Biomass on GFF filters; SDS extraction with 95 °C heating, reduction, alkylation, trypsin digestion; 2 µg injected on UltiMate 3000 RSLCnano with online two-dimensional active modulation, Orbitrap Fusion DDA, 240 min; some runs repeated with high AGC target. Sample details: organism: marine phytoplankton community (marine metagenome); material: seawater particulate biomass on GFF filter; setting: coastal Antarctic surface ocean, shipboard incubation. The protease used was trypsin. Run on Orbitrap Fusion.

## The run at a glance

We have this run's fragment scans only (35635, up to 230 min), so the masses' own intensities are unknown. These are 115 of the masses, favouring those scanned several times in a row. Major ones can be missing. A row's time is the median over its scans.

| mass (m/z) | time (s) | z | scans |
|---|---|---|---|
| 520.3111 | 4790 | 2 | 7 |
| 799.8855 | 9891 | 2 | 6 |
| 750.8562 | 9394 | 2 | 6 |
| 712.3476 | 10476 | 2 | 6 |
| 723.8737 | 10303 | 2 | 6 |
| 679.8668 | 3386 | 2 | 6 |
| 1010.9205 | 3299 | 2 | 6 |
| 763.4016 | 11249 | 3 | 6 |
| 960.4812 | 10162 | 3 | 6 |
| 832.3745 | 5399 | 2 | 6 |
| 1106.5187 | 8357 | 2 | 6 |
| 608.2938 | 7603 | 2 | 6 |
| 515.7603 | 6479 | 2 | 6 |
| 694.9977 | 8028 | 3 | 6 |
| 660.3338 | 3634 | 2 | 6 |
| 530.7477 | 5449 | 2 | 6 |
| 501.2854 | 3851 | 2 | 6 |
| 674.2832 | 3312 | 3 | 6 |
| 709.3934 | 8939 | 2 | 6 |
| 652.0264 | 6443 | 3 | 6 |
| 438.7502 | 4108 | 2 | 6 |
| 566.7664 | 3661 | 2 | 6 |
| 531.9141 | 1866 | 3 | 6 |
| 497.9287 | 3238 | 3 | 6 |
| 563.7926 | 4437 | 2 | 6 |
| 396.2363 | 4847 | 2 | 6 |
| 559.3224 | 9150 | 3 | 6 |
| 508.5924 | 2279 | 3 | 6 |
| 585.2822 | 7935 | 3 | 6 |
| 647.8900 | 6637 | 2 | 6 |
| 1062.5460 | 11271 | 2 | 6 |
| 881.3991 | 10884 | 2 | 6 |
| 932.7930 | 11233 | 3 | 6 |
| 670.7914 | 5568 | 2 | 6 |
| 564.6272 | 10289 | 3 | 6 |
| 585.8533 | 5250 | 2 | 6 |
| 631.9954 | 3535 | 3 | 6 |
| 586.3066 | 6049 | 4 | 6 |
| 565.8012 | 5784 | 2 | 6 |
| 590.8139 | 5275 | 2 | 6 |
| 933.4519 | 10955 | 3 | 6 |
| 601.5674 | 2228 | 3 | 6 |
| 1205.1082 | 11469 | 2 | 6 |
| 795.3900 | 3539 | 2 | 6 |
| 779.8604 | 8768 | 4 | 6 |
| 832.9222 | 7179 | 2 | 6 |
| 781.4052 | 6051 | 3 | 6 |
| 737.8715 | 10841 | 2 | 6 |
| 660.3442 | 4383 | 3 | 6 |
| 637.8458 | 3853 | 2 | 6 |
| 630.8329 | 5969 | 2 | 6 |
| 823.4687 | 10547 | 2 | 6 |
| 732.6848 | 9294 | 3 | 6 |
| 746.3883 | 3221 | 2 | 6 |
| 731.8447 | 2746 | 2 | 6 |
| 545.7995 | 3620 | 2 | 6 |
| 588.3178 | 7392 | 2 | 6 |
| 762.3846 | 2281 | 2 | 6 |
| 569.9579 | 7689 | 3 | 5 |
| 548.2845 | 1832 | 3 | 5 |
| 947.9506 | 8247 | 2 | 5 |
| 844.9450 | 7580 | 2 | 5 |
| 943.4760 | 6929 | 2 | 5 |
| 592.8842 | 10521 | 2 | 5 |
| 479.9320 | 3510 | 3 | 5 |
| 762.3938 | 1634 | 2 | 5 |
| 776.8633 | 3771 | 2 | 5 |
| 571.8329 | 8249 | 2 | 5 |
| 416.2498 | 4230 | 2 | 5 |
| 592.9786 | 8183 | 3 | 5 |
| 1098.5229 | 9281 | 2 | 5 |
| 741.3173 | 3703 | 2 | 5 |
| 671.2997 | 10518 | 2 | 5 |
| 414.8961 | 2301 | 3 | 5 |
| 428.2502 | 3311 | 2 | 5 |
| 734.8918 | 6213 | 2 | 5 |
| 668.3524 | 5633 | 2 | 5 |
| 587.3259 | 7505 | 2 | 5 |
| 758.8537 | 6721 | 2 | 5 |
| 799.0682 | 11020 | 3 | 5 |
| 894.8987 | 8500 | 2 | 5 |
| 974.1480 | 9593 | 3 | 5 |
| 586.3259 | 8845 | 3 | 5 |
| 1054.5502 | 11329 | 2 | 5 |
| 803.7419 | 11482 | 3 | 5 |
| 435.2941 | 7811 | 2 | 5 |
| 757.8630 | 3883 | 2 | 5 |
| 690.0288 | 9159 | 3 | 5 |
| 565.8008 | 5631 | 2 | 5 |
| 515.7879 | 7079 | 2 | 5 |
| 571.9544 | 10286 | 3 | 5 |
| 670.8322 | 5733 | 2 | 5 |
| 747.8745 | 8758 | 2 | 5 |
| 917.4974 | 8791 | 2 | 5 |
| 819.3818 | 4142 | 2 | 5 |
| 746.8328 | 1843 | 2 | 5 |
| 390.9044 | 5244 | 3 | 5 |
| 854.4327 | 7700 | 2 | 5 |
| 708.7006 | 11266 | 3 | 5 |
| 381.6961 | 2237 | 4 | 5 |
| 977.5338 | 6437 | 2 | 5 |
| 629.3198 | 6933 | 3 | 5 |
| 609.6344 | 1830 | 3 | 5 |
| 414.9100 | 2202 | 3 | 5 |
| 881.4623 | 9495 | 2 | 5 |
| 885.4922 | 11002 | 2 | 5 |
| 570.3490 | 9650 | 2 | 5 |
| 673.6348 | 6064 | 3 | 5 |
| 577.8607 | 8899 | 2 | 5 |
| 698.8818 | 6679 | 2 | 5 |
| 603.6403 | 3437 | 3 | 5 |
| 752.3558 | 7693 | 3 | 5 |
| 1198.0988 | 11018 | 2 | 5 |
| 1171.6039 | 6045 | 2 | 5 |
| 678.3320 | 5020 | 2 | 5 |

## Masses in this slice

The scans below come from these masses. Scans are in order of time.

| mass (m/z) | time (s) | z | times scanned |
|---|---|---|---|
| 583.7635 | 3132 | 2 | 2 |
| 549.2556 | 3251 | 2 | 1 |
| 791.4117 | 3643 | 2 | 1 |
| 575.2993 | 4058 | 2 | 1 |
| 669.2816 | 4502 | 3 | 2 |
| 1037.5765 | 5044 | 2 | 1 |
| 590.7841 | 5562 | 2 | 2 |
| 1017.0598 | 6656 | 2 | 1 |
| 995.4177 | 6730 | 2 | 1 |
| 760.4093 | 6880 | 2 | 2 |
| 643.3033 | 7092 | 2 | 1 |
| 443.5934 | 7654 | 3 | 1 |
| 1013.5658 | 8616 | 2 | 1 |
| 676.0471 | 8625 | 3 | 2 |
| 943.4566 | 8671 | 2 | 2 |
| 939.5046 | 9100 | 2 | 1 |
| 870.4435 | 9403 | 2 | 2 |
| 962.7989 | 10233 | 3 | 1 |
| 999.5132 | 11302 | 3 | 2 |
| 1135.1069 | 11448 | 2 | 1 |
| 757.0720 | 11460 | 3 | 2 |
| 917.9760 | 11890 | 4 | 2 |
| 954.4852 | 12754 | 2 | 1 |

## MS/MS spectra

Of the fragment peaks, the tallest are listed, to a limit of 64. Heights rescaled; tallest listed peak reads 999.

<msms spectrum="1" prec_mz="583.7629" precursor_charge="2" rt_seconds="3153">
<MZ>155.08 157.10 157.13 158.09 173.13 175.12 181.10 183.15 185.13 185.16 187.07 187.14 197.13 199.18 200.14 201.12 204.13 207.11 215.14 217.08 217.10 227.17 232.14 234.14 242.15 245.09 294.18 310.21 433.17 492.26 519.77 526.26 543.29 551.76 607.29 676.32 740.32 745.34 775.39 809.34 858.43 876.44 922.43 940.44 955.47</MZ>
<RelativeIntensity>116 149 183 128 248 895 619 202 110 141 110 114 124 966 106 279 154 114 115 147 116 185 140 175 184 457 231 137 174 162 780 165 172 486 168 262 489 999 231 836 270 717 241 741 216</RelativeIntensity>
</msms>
Peaks accounted for: 175.12 y1 +R, 232.14 y2 +G, 492.26 y4 +LM(ox), 607.29 y5 +D, 809.34 y7 +SD, 922.43 y8 +I, 245.09 b2 +M(ox)P, 158.09 y1-NH3, 543.29 y5-CH4SO, 858.43 y8-CH4SO, 181.10 b2-CH4SO, 294.18 b3-CH4SO, 217.10 a2, 551.76 precursor-CH4SO²⁺, 433.17 internal-DLM(ox)G
Best match: M(ox)PISDDLM(ox)GR
Probability correct: 99%

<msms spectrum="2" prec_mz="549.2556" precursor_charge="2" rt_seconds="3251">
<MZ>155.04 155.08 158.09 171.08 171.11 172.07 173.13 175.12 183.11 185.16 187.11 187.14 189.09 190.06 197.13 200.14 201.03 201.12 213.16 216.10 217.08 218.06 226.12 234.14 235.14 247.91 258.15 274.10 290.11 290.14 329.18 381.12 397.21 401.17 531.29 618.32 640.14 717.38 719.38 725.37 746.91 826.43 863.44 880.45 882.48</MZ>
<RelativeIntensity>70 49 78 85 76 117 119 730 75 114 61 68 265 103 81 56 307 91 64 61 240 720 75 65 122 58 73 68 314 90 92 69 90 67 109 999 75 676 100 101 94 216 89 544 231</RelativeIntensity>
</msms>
Peaks accounted for: 175.12 y1 +R, 290.14 y2 +D, 531.29 y4 +IQ, 618.32 y5 +S, 717.38 y6 +V, 880.45 y7 +Y, 218.06 b2 +GC(cam), 381.12 b3 +Y, 158.09 y1-NH3, 401.17 y3-NH3, 190.06 a2, 173.13 internal-SI-CO, 183.11 internal-SI-H2O, 187.11 internal-VS, 201.12 internal-SI, 329.18 internal-SIQ
Best match: GC(cam)YVSIQDR
Probability correct: 99%

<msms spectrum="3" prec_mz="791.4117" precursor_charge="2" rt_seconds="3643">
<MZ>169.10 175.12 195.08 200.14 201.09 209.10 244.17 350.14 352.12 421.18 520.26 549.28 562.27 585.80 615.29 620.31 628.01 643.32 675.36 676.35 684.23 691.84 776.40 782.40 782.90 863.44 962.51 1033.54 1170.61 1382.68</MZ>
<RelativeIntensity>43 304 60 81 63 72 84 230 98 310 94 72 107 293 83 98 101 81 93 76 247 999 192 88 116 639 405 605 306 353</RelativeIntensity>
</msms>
Peaks accounted for: 175.12 y1 +R, 562.27 y5, 675.36 y6 +L, 776.40 y7 +T, 863.44 y8 +S, 962.51 y9 +V, 1033.54 y10 +A, 1170.61 y11 +H, 585.80 y11²⁺, 643.32 y12²⁺ +D, 1382.68 y13 +P, 691.84 y13²⁺, 200.14 b2 +AK, 549.28 b5 +PDH, 620.31 b6 +A, 782.40 precursor-H2O²⁺, 782.90 precursor-NH3²⁺, 209.10 internal-HA, 350.14 internal-PDH, 421.18 internal-PDHA
Best match: AKPDHAVSTLSGGWR
Probability correct: 99%

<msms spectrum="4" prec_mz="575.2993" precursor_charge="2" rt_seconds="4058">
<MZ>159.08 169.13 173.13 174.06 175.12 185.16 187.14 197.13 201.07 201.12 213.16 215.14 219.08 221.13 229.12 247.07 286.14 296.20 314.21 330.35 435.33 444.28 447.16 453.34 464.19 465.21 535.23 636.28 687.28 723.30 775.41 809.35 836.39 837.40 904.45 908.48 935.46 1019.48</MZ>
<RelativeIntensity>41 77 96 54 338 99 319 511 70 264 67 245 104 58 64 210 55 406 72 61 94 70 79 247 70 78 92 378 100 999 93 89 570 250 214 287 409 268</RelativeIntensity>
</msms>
Peaks accounted for: no assignments
Best match: unidentified

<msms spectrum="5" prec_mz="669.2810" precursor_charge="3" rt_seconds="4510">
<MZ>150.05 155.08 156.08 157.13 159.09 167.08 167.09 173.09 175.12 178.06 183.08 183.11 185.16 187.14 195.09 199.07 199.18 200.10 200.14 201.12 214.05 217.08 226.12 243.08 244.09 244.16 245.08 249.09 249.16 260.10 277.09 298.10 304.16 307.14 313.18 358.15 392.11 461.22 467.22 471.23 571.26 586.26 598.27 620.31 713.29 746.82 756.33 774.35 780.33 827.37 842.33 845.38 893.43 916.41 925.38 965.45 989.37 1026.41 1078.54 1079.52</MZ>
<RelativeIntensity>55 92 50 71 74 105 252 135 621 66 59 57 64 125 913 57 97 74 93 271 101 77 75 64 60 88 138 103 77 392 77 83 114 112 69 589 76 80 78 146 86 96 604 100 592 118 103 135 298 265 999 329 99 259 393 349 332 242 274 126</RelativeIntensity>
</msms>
Peaks accounted for: 175.12 y1 +R, 304.16 y2 +E, 467.22 y3 +Y, 598.27 y4 +M, 713.29 y5 +D, 842.33 y6 +E, 989.37 y7 +M(ox), 195.09 b2 +GH, 358.15 b3 +Y, 471.23 b4 +L, 586.26 b5 +N(deam), 774.35 b7 +ST, 845.38 b8 +A, 916.41 b9 +A, 1026.41 y8-CH4SO, 756.33 b7-H2O, 827.37 b8-H2O, 167.09 a2, 155.08 internal-TA-H2O, 173.09 internal-TA, 217.08 internal-ED-CO, 245.08 internal-ED, 249.09 internal-TM(ox), 277.09 internal-M(ox)E, 392.11 internal-M(ox)ED
Best match: GHYLN(deam)STAATM(ox)EDMYER
Probability correct: 98%

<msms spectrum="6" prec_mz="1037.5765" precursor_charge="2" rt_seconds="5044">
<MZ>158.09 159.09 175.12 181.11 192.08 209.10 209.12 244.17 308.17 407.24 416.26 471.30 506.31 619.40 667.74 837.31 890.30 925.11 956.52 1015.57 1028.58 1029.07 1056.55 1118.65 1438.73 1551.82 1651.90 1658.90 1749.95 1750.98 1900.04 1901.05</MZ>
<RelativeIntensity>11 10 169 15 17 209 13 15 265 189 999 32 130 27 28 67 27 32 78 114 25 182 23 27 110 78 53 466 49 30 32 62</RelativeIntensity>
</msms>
Peaks accounted for: 175.12 y1 +R, 416.26 y4 +GAL, 209.10 b2 +AH, 308.17 b3 +V, 407.24 b4 +V, 506.31 b5 +V, 1658.90 b16, 1900.04 b19 +GAL, 158.09 y1-NH3, 1438.73 y14-NH3, 1551.82 y15-NH3, 1749.95 y17-NH3, 181.11 a2, 1028.58 precursor-H2O²⁺, 1029.07 precursor-NH3²⁺, 1901.05 b19 iso1
Best match: AHVVVIAATNRPNSIDGALR
Probability correct: 90%

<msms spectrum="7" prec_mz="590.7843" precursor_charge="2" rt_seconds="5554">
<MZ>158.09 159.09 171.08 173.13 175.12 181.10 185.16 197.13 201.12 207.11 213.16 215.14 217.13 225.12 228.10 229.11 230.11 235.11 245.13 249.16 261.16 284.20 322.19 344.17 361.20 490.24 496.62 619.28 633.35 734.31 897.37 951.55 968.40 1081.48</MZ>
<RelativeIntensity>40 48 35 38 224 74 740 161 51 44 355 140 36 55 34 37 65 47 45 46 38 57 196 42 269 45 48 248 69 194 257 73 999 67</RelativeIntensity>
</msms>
Peaks accounted for: 175.12 y1 +R, 361.20 y2 +W, 490.24 y3 +E, 619.28 y4 +E, 734.31 y5 +D, 897.37 y6 +Y, 968.40 y7 +A, 1081.48 y8 +I, 213.16 b2 +VI, 284.20 b3 +A, 158.09 y1-NH3, 344.17 y2-NH3, 185.16 a2, 207.11 internal-AY-CO, 235.11 internal-AY, 159.09 W immonium
Best match: VIAYDEEWR
Probability correct: 99%

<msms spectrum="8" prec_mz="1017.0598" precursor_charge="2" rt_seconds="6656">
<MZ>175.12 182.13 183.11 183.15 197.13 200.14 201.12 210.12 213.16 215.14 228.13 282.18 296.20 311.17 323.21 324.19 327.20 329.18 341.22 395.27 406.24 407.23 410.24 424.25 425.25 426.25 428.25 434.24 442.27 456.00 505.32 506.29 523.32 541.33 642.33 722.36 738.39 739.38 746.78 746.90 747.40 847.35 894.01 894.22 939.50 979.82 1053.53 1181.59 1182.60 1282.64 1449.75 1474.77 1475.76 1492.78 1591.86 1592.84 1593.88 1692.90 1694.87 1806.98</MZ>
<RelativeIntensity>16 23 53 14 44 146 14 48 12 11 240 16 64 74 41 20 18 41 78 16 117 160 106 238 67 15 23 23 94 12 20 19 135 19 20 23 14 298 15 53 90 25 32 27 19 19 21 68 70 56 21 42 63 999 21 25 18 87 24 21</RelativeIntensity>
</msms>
Peaks accounted for: 175.12 y1 +R, 434.24 y4 +TTG, 642.33 y6 +HA, 739.38 y7 +P, 939.50 y9 +SI, 1053.53 y10 +N, 1181.59 y12 +GA, 1282.64 y13 +T, 1492.78 y15 +PL, 746.90 y15²⁺, 1591.86 y16 +V, 1692.90 y17 +T, 228.13 b2 +QV, 341.22 b3 +I, 442.27 b4 +T, 541.33 b5 +V, 722.36 y7-NH3, 1474.77 y15-H2O, 1475.76 y15-NH3, 738.39 y15-NH3²⁺, 210.12 b2-H2O, 323.21 b3-H2O, 324.19 b3-NH3, 424.25 b4-H2O, 523.32 b5-H2O, 200.14 a2, 183.11 internal-TV-H2O, 197.13 internal-VP, 201.12 internal-TV, 213.16 internal-VI, 215.14 internal-IT, 747.40 y15²⁺ iso1, 1182.60 y12 iso1
Best match: QVITVPLTGANSIPHATTGR
Probability correct: 99%

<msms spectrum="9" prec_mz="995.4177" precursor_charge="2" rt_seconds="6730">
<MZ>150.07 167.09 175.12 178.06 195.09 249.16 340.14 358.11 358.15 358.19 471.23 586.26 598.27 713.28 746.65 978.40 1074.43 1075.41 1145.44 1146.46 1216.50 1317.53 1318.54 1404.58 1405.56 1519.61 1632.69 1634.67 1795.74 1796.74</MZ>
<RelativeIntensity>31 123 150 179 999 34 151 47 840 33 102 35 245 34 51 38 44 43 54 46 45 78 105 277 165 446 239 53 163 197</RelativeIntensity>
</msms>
Compared with scan 5, the neutral mass is about 16.00 Da lighter. Shared peaks include that scan's b2, b3, b4, b5, y1, y4 and y5.
Peaks accounted for: 175.12 y1 +R, 598.27 y4 +MYE, 713.28 y5 +D, 1074.43 y8 +TME, 1145.44 y9 +A, 1216.50 y10 +A, 1317.53 y11 +T, 1404.58 y12 +S, 1519.61 y13 +N(deam), 1632.69 y14 +L, 1795.74 y15 +Y, 195.09 b2 +GH, 358.15 b3 +Y, 471.23 b4 +L, 586.26 b5 +N(deam), 340.14 b3-H2O, 167.09 a2, 1318.54 y11 iso1, 1796.74 y15 iso1
Best match: GHYLN(deam)STAATMEDMYER
Probability correct: 99%

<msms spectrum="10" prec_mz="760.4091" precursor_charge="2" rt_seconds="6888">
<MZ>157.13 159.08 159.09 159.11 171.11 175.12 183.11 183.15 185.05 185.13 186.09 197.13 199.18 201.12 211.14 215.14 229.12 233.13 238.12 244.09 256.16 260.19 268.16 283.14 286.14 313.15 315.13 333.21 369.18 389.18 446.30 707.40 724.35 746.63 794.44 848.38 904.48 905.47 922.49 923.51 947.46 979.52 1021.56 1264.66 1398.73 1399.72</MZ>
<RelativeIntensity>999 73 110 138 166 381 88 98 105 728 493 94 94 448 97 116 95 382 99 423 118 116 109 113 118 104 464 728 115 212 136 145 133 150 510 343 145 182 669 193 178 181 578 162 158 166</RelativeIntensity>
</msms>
Peaks accounted for: 333.21 y3 +SVK, 446.30 y4 +I, 707.40 y6 +NF, 794.44 y7 +S, 922.49 y8 +Q, 1021.56 y9 +V, 1264.66 y11 +NE, 185.13 b2 +AI, 256.16 b3 +A, 904.48 y8-H2O, 905.47 y8-NH3, 157.13 a2, 183.11 internal-IS-H2O, 186.09 internal-AN, 201.12 internal-IS, 229.12 internal-EV, 244.09 internal-NE, 315.13 internal-ANE
Best match: AIANEVQSNFISVK
Probability correct: 99%

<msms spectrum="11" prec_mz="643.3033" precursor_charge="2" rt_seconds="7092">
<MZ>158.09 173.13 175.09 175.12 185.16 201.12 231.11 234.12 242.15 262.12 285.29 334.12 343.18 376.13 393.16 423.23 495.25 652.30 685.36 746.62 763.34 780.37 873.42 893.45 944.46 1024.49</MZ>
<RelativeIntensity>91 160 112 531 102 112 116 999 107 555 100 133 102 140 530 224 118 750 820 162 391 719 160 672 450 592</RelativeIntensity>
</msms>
Peaks accounted for: 175.12 y1 +R, 423.23 y3 +FT, 652.30 y6 +GGD, 780.37 y7 +Q, 893.45 y8 +L, 1024.49 y9 +M, 262.12 b2 +NF, 393.16 b3 +M, 158.09 y1-NH3, 763.34 y7-NH3, 376.13 b3-NH3, 234.12 a2, 242.15 internal-LQ
Best match: NFMLQGGDFTR
Probability correct: 50%
Runners-up: NFMIQGGDFTR (50%)
The sequence fits with Ile and with Leu.

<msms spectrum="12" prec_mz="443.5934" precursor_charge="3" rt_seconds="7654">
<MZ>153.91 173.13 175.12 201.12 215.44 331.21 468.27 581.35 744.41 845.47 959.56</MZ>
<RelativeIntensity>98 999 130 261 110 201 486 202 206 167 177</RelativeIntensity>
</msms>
Peaks accounted for: 175.12 y1 +R, 331.21 y3 +GV, 468.27 y4 +H, 581.35 y5 +L, 744.41 y6 +Y, 845.47 y7 +T, 173.13 internal-VT-CO, 201.12 internal-VT
Best match: AVTVLTYLHGVR
Probability correct: 99%

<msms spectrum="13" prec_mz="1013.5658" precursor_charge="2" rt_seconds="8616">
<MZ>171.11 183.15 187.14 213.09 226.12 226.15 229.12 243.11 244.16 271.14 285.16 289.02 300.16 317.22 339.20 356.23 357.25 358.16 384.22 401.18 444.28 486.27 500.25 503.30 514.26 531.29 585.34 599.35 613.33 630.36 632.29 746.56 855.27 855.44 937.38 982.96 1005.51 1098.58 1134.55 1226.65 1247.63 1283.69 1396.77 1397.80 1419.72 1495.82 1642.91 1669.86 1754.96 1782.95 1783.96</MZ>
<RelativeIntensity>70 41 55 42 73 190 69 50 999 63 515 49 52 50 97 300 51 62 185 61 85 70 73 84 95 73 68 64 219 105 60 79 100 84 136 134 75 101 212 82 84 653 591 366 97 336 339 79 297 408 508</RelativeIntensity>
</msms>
Peaks accounted for: 244.16 y2 +PK, 357.25 y3 +L, 444.28 y4 +S, 1226.65 y11, 1283.69 y12 +G, 1396.77 y13 +I, 1495.82 y14 +V, 1642.91 y15 +F, 171.11 b2 +LG, 285.16 b3 +N, 384.22 b4 +V, 531.29 b5 +F, 630.36 b6 +V, 1669.86 b16, 1782.95 b17 +L, 226.15 y2-H2O, 514.26 b5-NH3, 613.33 b6-NH3, 356.23 a4, 503.30 a5, 1754.96 a17, 243.11 internal-GQG, 271.14 internal-GNV, 1783.96 b17 iso1
Best match: LGNVFVIGQGNRPMVSLPK
Probability correct: 99%

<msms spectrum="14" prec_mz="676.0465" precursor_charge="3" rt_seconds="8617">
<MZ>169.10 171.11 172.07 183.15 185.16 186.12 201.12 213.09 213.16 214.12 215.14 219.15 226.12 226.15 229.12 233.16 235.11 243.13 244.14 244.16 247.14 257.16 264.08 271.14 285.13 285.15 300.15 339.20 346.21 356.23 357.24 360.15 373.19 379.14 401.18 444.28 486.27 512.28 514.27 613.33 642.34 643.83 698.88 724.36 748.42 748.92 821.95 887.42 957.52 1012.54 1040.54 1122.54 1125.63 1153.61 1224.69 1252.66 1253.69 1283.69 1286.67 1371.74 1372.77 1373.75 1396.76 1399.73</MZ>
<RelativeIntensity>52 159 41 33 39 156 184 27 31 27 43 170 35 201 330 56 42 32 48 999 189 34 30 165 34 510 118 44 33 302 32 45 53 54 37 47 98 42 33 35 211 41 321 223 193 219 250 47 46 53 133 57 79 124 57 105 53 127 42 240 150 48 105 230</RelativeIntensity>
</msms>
The same neutral mass as scan 13, in a different charge state and at about the same time. The peaks in common include that scan's b2, b3, y2, y4, y12 and y13.
Peaks accounted for: 244.16 y2 +PK, 444.28 y4 +SL, 1283.69 y12, 642.34 y12²⁺, 1396.76 y13 +I, 698.88 y13²⁺, 748.42 y14²⁺ +V, 821.95 y15²⁺ +F, 171.11 b2 +LG, 285.15 b3 +N, 226.15 y2-H2O, 514.27 b5-NH3, 613.33 b6-NH3, 257.16 a3, 271.14 internal-GNV, 346.21 internal-VFV, 748.92 y14²⁺ iso1
Best match: LGNVFVIGQGNRPMVSLPK
Probability correct: 90%

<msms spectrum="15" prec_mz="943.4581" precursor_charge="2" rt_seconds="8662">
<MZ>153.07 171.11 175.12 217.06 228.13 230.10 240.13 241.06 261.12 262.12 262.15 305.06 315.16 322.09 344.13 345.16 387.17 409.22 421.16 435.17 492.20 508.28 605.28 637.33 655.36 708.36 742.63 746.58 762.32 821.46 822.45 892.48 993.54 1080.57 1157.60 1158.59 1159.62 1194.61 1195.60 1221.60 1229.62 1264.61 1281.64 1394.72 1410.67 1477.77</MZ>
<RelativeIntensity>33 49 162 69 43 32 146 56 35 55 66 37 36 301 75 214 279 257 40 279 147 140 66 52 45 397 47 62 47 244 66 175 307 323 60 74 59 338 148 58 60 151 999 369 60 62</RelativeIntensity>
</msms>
Peaks accounted for: 175.12 y1 +R, 262.15 y2 +S, 409.22 y3 +F, 508.28 y4 +V, 637.33 y5 +E, 708.36 y6 +A, 821.46 y7 +I, 892.48 y8 +A, 993.54 y9 +T, 1080.57 y10 +S, 1194.61 y11 +N, 1281.64 y12 +S, 1394.72 y13 +I, 171.11 b2 +AV, 345.16 b3 +C(pam), 492.20 b4 +M(ox), 605.28 b5 +I, 1264.61 y12-NH3, 1477.77 y14-CH4SO, 261.12 internal-M(ox)I, 315.16 internal-ISN, 322.09 internal-C(pam)M(ox), 421.16 internal-VC(pam)M(ox), 435.17 internal-C(pam)M(ox)I
Best match: AVC(pam)M(ox)ISNSTAIAEVFSR
Probability correct: 90%

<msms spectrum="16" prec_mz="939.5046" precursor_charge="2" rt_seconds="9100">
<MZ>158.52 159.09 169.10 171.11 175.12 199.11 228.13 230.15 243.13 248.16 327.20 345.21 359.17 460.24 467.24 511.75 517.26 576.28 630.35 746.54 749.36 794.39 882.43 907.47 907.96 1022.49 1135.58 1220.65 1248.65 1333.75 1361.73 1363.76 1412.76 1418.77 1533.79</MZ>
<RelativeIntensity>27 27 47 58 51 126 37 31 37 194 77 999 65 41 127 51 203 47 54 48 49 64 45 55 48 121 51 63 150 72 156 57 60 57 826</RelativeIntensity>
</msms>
Peaks accounted for: no assignments
Best match: unassigned

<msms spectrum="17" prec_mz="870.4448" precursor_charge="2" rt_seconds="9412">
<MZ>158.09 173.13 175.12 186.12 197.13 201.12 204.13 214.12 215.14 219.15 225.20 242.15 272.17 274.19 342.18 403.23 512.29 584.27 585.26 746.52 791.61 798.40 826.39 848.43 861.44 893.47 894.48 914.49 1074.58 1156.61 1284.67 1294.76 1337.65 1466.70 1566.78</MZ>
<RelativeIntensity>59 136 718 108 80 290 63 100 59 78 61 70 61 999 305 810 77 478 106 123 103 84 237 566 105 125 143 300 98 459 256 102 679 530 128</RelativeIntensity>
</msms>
Peaks accounted for: 175.12 y1 +R, 274.19 y2 +V, 403.23 y3 +E, 914.49 y8, 1156.61 y10 +LE, 201.12 b2 +TV, 584.27 b5 +FVD(na), 826.39 b7 +LE, 1337.65 b12, 1466.70 b13 +E, 158.09 y1-NH3, 173.13 a2, 798.40 a7, 861.44 precursor-H2O²⁺
Best match: TVFVDLEPTVVDEVR plus a sodium ion in place of a proton (+21.982 Da), site not determined
Probability correct: 40%
Runners-up: anything else (60%)

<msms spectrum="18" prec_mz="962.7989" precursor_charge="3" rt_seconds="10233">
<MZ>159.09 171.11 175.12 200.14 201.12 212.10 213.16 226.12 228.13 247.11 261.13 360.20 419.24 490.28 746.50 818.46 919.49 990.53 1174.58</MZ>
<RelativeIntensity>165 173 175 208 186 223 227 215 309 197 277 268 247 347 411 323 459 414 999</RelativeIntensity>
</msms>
Peaks accounted for: 175.12 y1 +R, 419.24 y3 +PF, 490.28 y4 +A, 818.46 y8, 919.49 y9 +T, 990.53 y10 +A, 247.11 b2 +VM(ox), 360.20 b3 +L, 171.11 internal-VA, 212.10 internal-PN, 261.13 internal-M(ox)L
Best match: VM(ox)LMPEDDPNMTYIMVATGTGIAPFR
Probability correct: 85%
Runners-up: anything else (15%)

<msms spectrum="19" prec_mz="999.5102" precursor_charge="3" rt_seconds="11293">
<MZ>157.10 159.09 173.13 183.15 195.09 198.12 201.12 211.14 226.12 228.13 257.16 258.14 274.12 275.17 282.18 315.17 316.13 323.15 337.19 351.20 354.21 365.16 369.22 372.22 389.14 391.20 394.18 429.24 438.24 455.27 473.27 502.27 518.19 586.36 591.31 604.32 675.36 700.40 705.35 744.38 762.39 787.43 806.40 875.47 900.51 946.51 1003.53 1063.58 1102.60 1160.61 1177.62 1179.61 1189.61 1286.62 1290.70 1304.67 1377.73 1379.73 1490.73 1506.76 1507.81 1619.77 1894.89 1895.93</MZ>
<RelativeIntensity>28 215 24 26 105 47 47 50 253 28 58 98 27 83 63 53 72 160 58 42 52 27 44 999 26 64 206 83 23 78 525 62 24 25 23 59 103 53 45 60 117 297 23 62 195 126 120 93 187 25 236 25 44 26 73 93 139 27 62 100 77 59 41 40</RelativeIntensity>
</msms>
Peaks accounted for: no assignments
Best match: unassigned

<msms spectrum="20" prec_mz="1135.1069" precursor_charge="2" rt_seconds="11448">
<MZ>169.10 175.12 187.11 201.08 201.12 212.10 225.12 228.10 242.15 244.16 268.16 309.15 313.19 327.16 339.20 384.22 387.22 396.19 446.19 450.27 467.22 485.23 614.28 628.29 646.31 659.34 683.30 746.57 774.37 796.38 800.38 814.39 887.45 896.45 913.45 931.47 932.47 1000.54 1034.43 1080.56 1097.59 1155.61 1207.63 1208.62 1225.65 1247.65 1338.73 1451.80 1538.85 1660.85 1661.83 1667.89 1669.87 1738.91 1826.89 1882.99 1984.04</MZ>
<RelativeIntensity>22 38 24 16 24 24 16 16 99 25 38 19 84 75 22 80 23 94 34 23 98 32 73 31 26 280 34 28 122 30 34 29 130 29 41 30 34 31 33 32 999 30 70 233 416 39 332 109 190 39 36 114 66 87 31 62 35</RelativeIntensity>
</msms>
Peaks accounted for: 175.12 y1 +R, 659.34 y5, 774.37 y6 +D, 887.45 y7 +L, 1000.54 y8 +L, 1097.59 y9 +P, 1225.65 y10 +Q, 1338.73 y11 +I, 1451.80 y12 +L, 1538.85 y13 +S, 1667.89 y14 +E, 1738.91 y15 +A, 1882.99 y17 +GS, 1984.04 y18 +T, 187.11 b2 +VS, 387.22 b4 +VT, 931.47 b10, 1080.56 y9-NH3, 1207.63 y10-H2O, 1208.62 y10-NH3, 169.10 b2-H2O, 268.16 b3-H2O, 800.38 b9-H2O, 913.45 b10-H2O, 201.08 internal-AE, 201.12 internal-VT, 242.15 internal-IQ, 339.20 internal-IQP, 485.23 internal-NQLE, 932.47 b10 iso1
Best match: VSVTGSAESLIQPLLDNQLER
Probability correct: 99%

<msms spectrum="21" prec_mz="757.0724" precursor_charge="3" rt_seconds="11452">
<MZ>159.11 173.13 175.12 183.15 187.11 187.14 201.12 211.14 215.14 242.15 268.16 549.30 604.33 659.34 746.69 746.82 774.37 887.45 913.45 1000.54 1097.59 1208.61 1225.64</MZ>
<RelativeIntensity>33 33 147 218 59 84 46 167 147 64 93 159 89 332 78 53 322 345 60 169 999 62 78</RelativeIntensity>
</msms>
Same neutral mass as scan 20, in a different charge state and at about the same time. The peaks in common include scan 20's b2, y1, y5, y6, y7, y8, y9 and y10.
Peaks accounted for: 175.12 y1 +R, 659.34 y5, 774.37 y6 +D, 887.45 y7 +L, 1000.54 y8 +L, 1097.59 y9 +P, 549.30 y9²⁺, 1225.64 y10 +Q, 187.11 b2 +VS, 1208.61 y10-NH3, 604.33 y10-H2O²⁺, 268.16 b3-H2O, 159.11 a2, 173.13 internal-VT-CO, 183.15 internal-PL-CO, 201.12 internal-VT, 211.14 internal-PL, 242.15 internal-IQ
Best match: VSVTGSAESLIQPLLDNQLER
Probability correct: 90%

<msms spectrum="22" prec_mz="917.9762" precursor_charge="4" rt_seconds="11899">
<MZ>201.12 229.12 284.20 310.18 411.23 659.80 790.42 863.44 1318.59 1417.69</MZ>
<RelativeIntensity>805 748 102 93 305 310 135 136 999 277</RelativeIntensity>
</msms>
Peaks accounted for: 310.18 y2 +YK, 863.44 y7, 1318.59 y11, 659.80 y11²⁺, 1417.69 y12 +V, 229.12 b2 +DL, 411.23 b4-H2O, 201.12 a2, 284.20 internal-IGL
Best match: DLVTILSGTEHGYTLGTPIGLLVPNEDQRPGDYK
Probability correct: 60%
Runners-up: anything else (40%)

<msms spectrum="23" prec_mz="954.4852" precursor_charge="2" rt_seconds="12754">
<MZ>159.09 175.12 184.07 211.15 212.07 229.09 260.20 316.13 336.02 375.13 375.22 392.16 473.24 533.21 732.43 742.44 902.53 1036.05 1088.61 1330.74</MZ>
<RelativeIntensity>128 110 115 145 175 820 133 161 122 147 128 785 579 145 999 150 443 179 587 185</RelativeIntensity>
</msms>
Peaks accounted for: 260.20 y2 +IK, 375.22 y3 +D, 732.43 y6 +PLF, 902.53 y8 +GL, 1088.61 y9 +W, 1330.74 y11 +EL, 229.09 b2 +NN, 392.16 b3 +Y, 212.07 b2-NH3, 375.13 b3-NH3, 211.15 internal-LP, 316.13 internal-WE, 473.24 internal-PLFD, 159.09 W immonium
Best match: NNYWELWGLPLFDIK
Probability correct: 99%

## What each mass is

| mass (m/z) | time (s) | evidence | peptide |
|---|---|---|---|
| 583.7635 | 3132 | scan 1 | M(ox)PISDDLM(ox)GR |
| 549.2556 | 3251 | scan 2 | GC(cam)YVSIQDR |
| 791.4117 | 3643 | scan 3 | AKPDHAVSTLSGGWR |
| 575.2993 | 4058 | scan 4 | unknown |
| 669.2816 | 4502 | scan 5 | GHYLN(deam)STAATM(ox)EDMYER |
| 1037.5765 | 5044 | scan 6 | AHVVVIAATNRPNSIDGALR |
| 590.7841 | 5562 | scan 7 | VIAYDEEWR |
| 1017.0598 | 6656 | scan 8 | QVITVPLTGANSIPHATTGR |
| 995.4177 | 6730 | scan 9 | GHYLN(deam)STAATMEDMYER |
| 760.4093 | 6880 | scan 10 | AIANEVQSNFISVK |
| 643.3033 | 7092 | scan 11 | NFMLQGGDFTR (I or L uncertain) |
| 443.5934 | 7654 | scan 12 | AVTVLTYLHGVR |
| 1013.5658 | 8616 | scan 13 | LGNVFVIGQGNRPMVSLPK |
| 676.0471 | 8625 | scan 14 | LGNVFVIGQGNRPMVSLPK |
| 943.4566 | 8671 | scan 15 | AVC(pam)M(ox)ISNSTAIAEVFSR |
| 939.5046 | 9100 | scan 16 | unknown |
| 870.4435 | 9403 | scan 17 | TVFVDLEPTVVDEVR with a sodium ion in place of a proton (+21.982 Da); the site is not settled (only a guess) |
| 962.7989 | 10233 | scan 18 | VM(ox)LMPEDDPNMTYIMVATGTGIAPFR |
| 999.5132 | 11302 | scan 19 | unknown |
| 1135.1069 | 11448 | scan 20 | VSVTGSAESLIQPLLDNQLER |
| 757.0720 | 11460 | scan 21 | VSVTGSAESLIQPLLDNQLER |
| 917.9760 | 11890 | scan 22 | DLVTILSGTEHGYTLGTPIGLLVPNEDQRPGDYK (uncertain) |
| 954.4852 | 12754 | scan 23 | NNYWELWGLPLFDIK |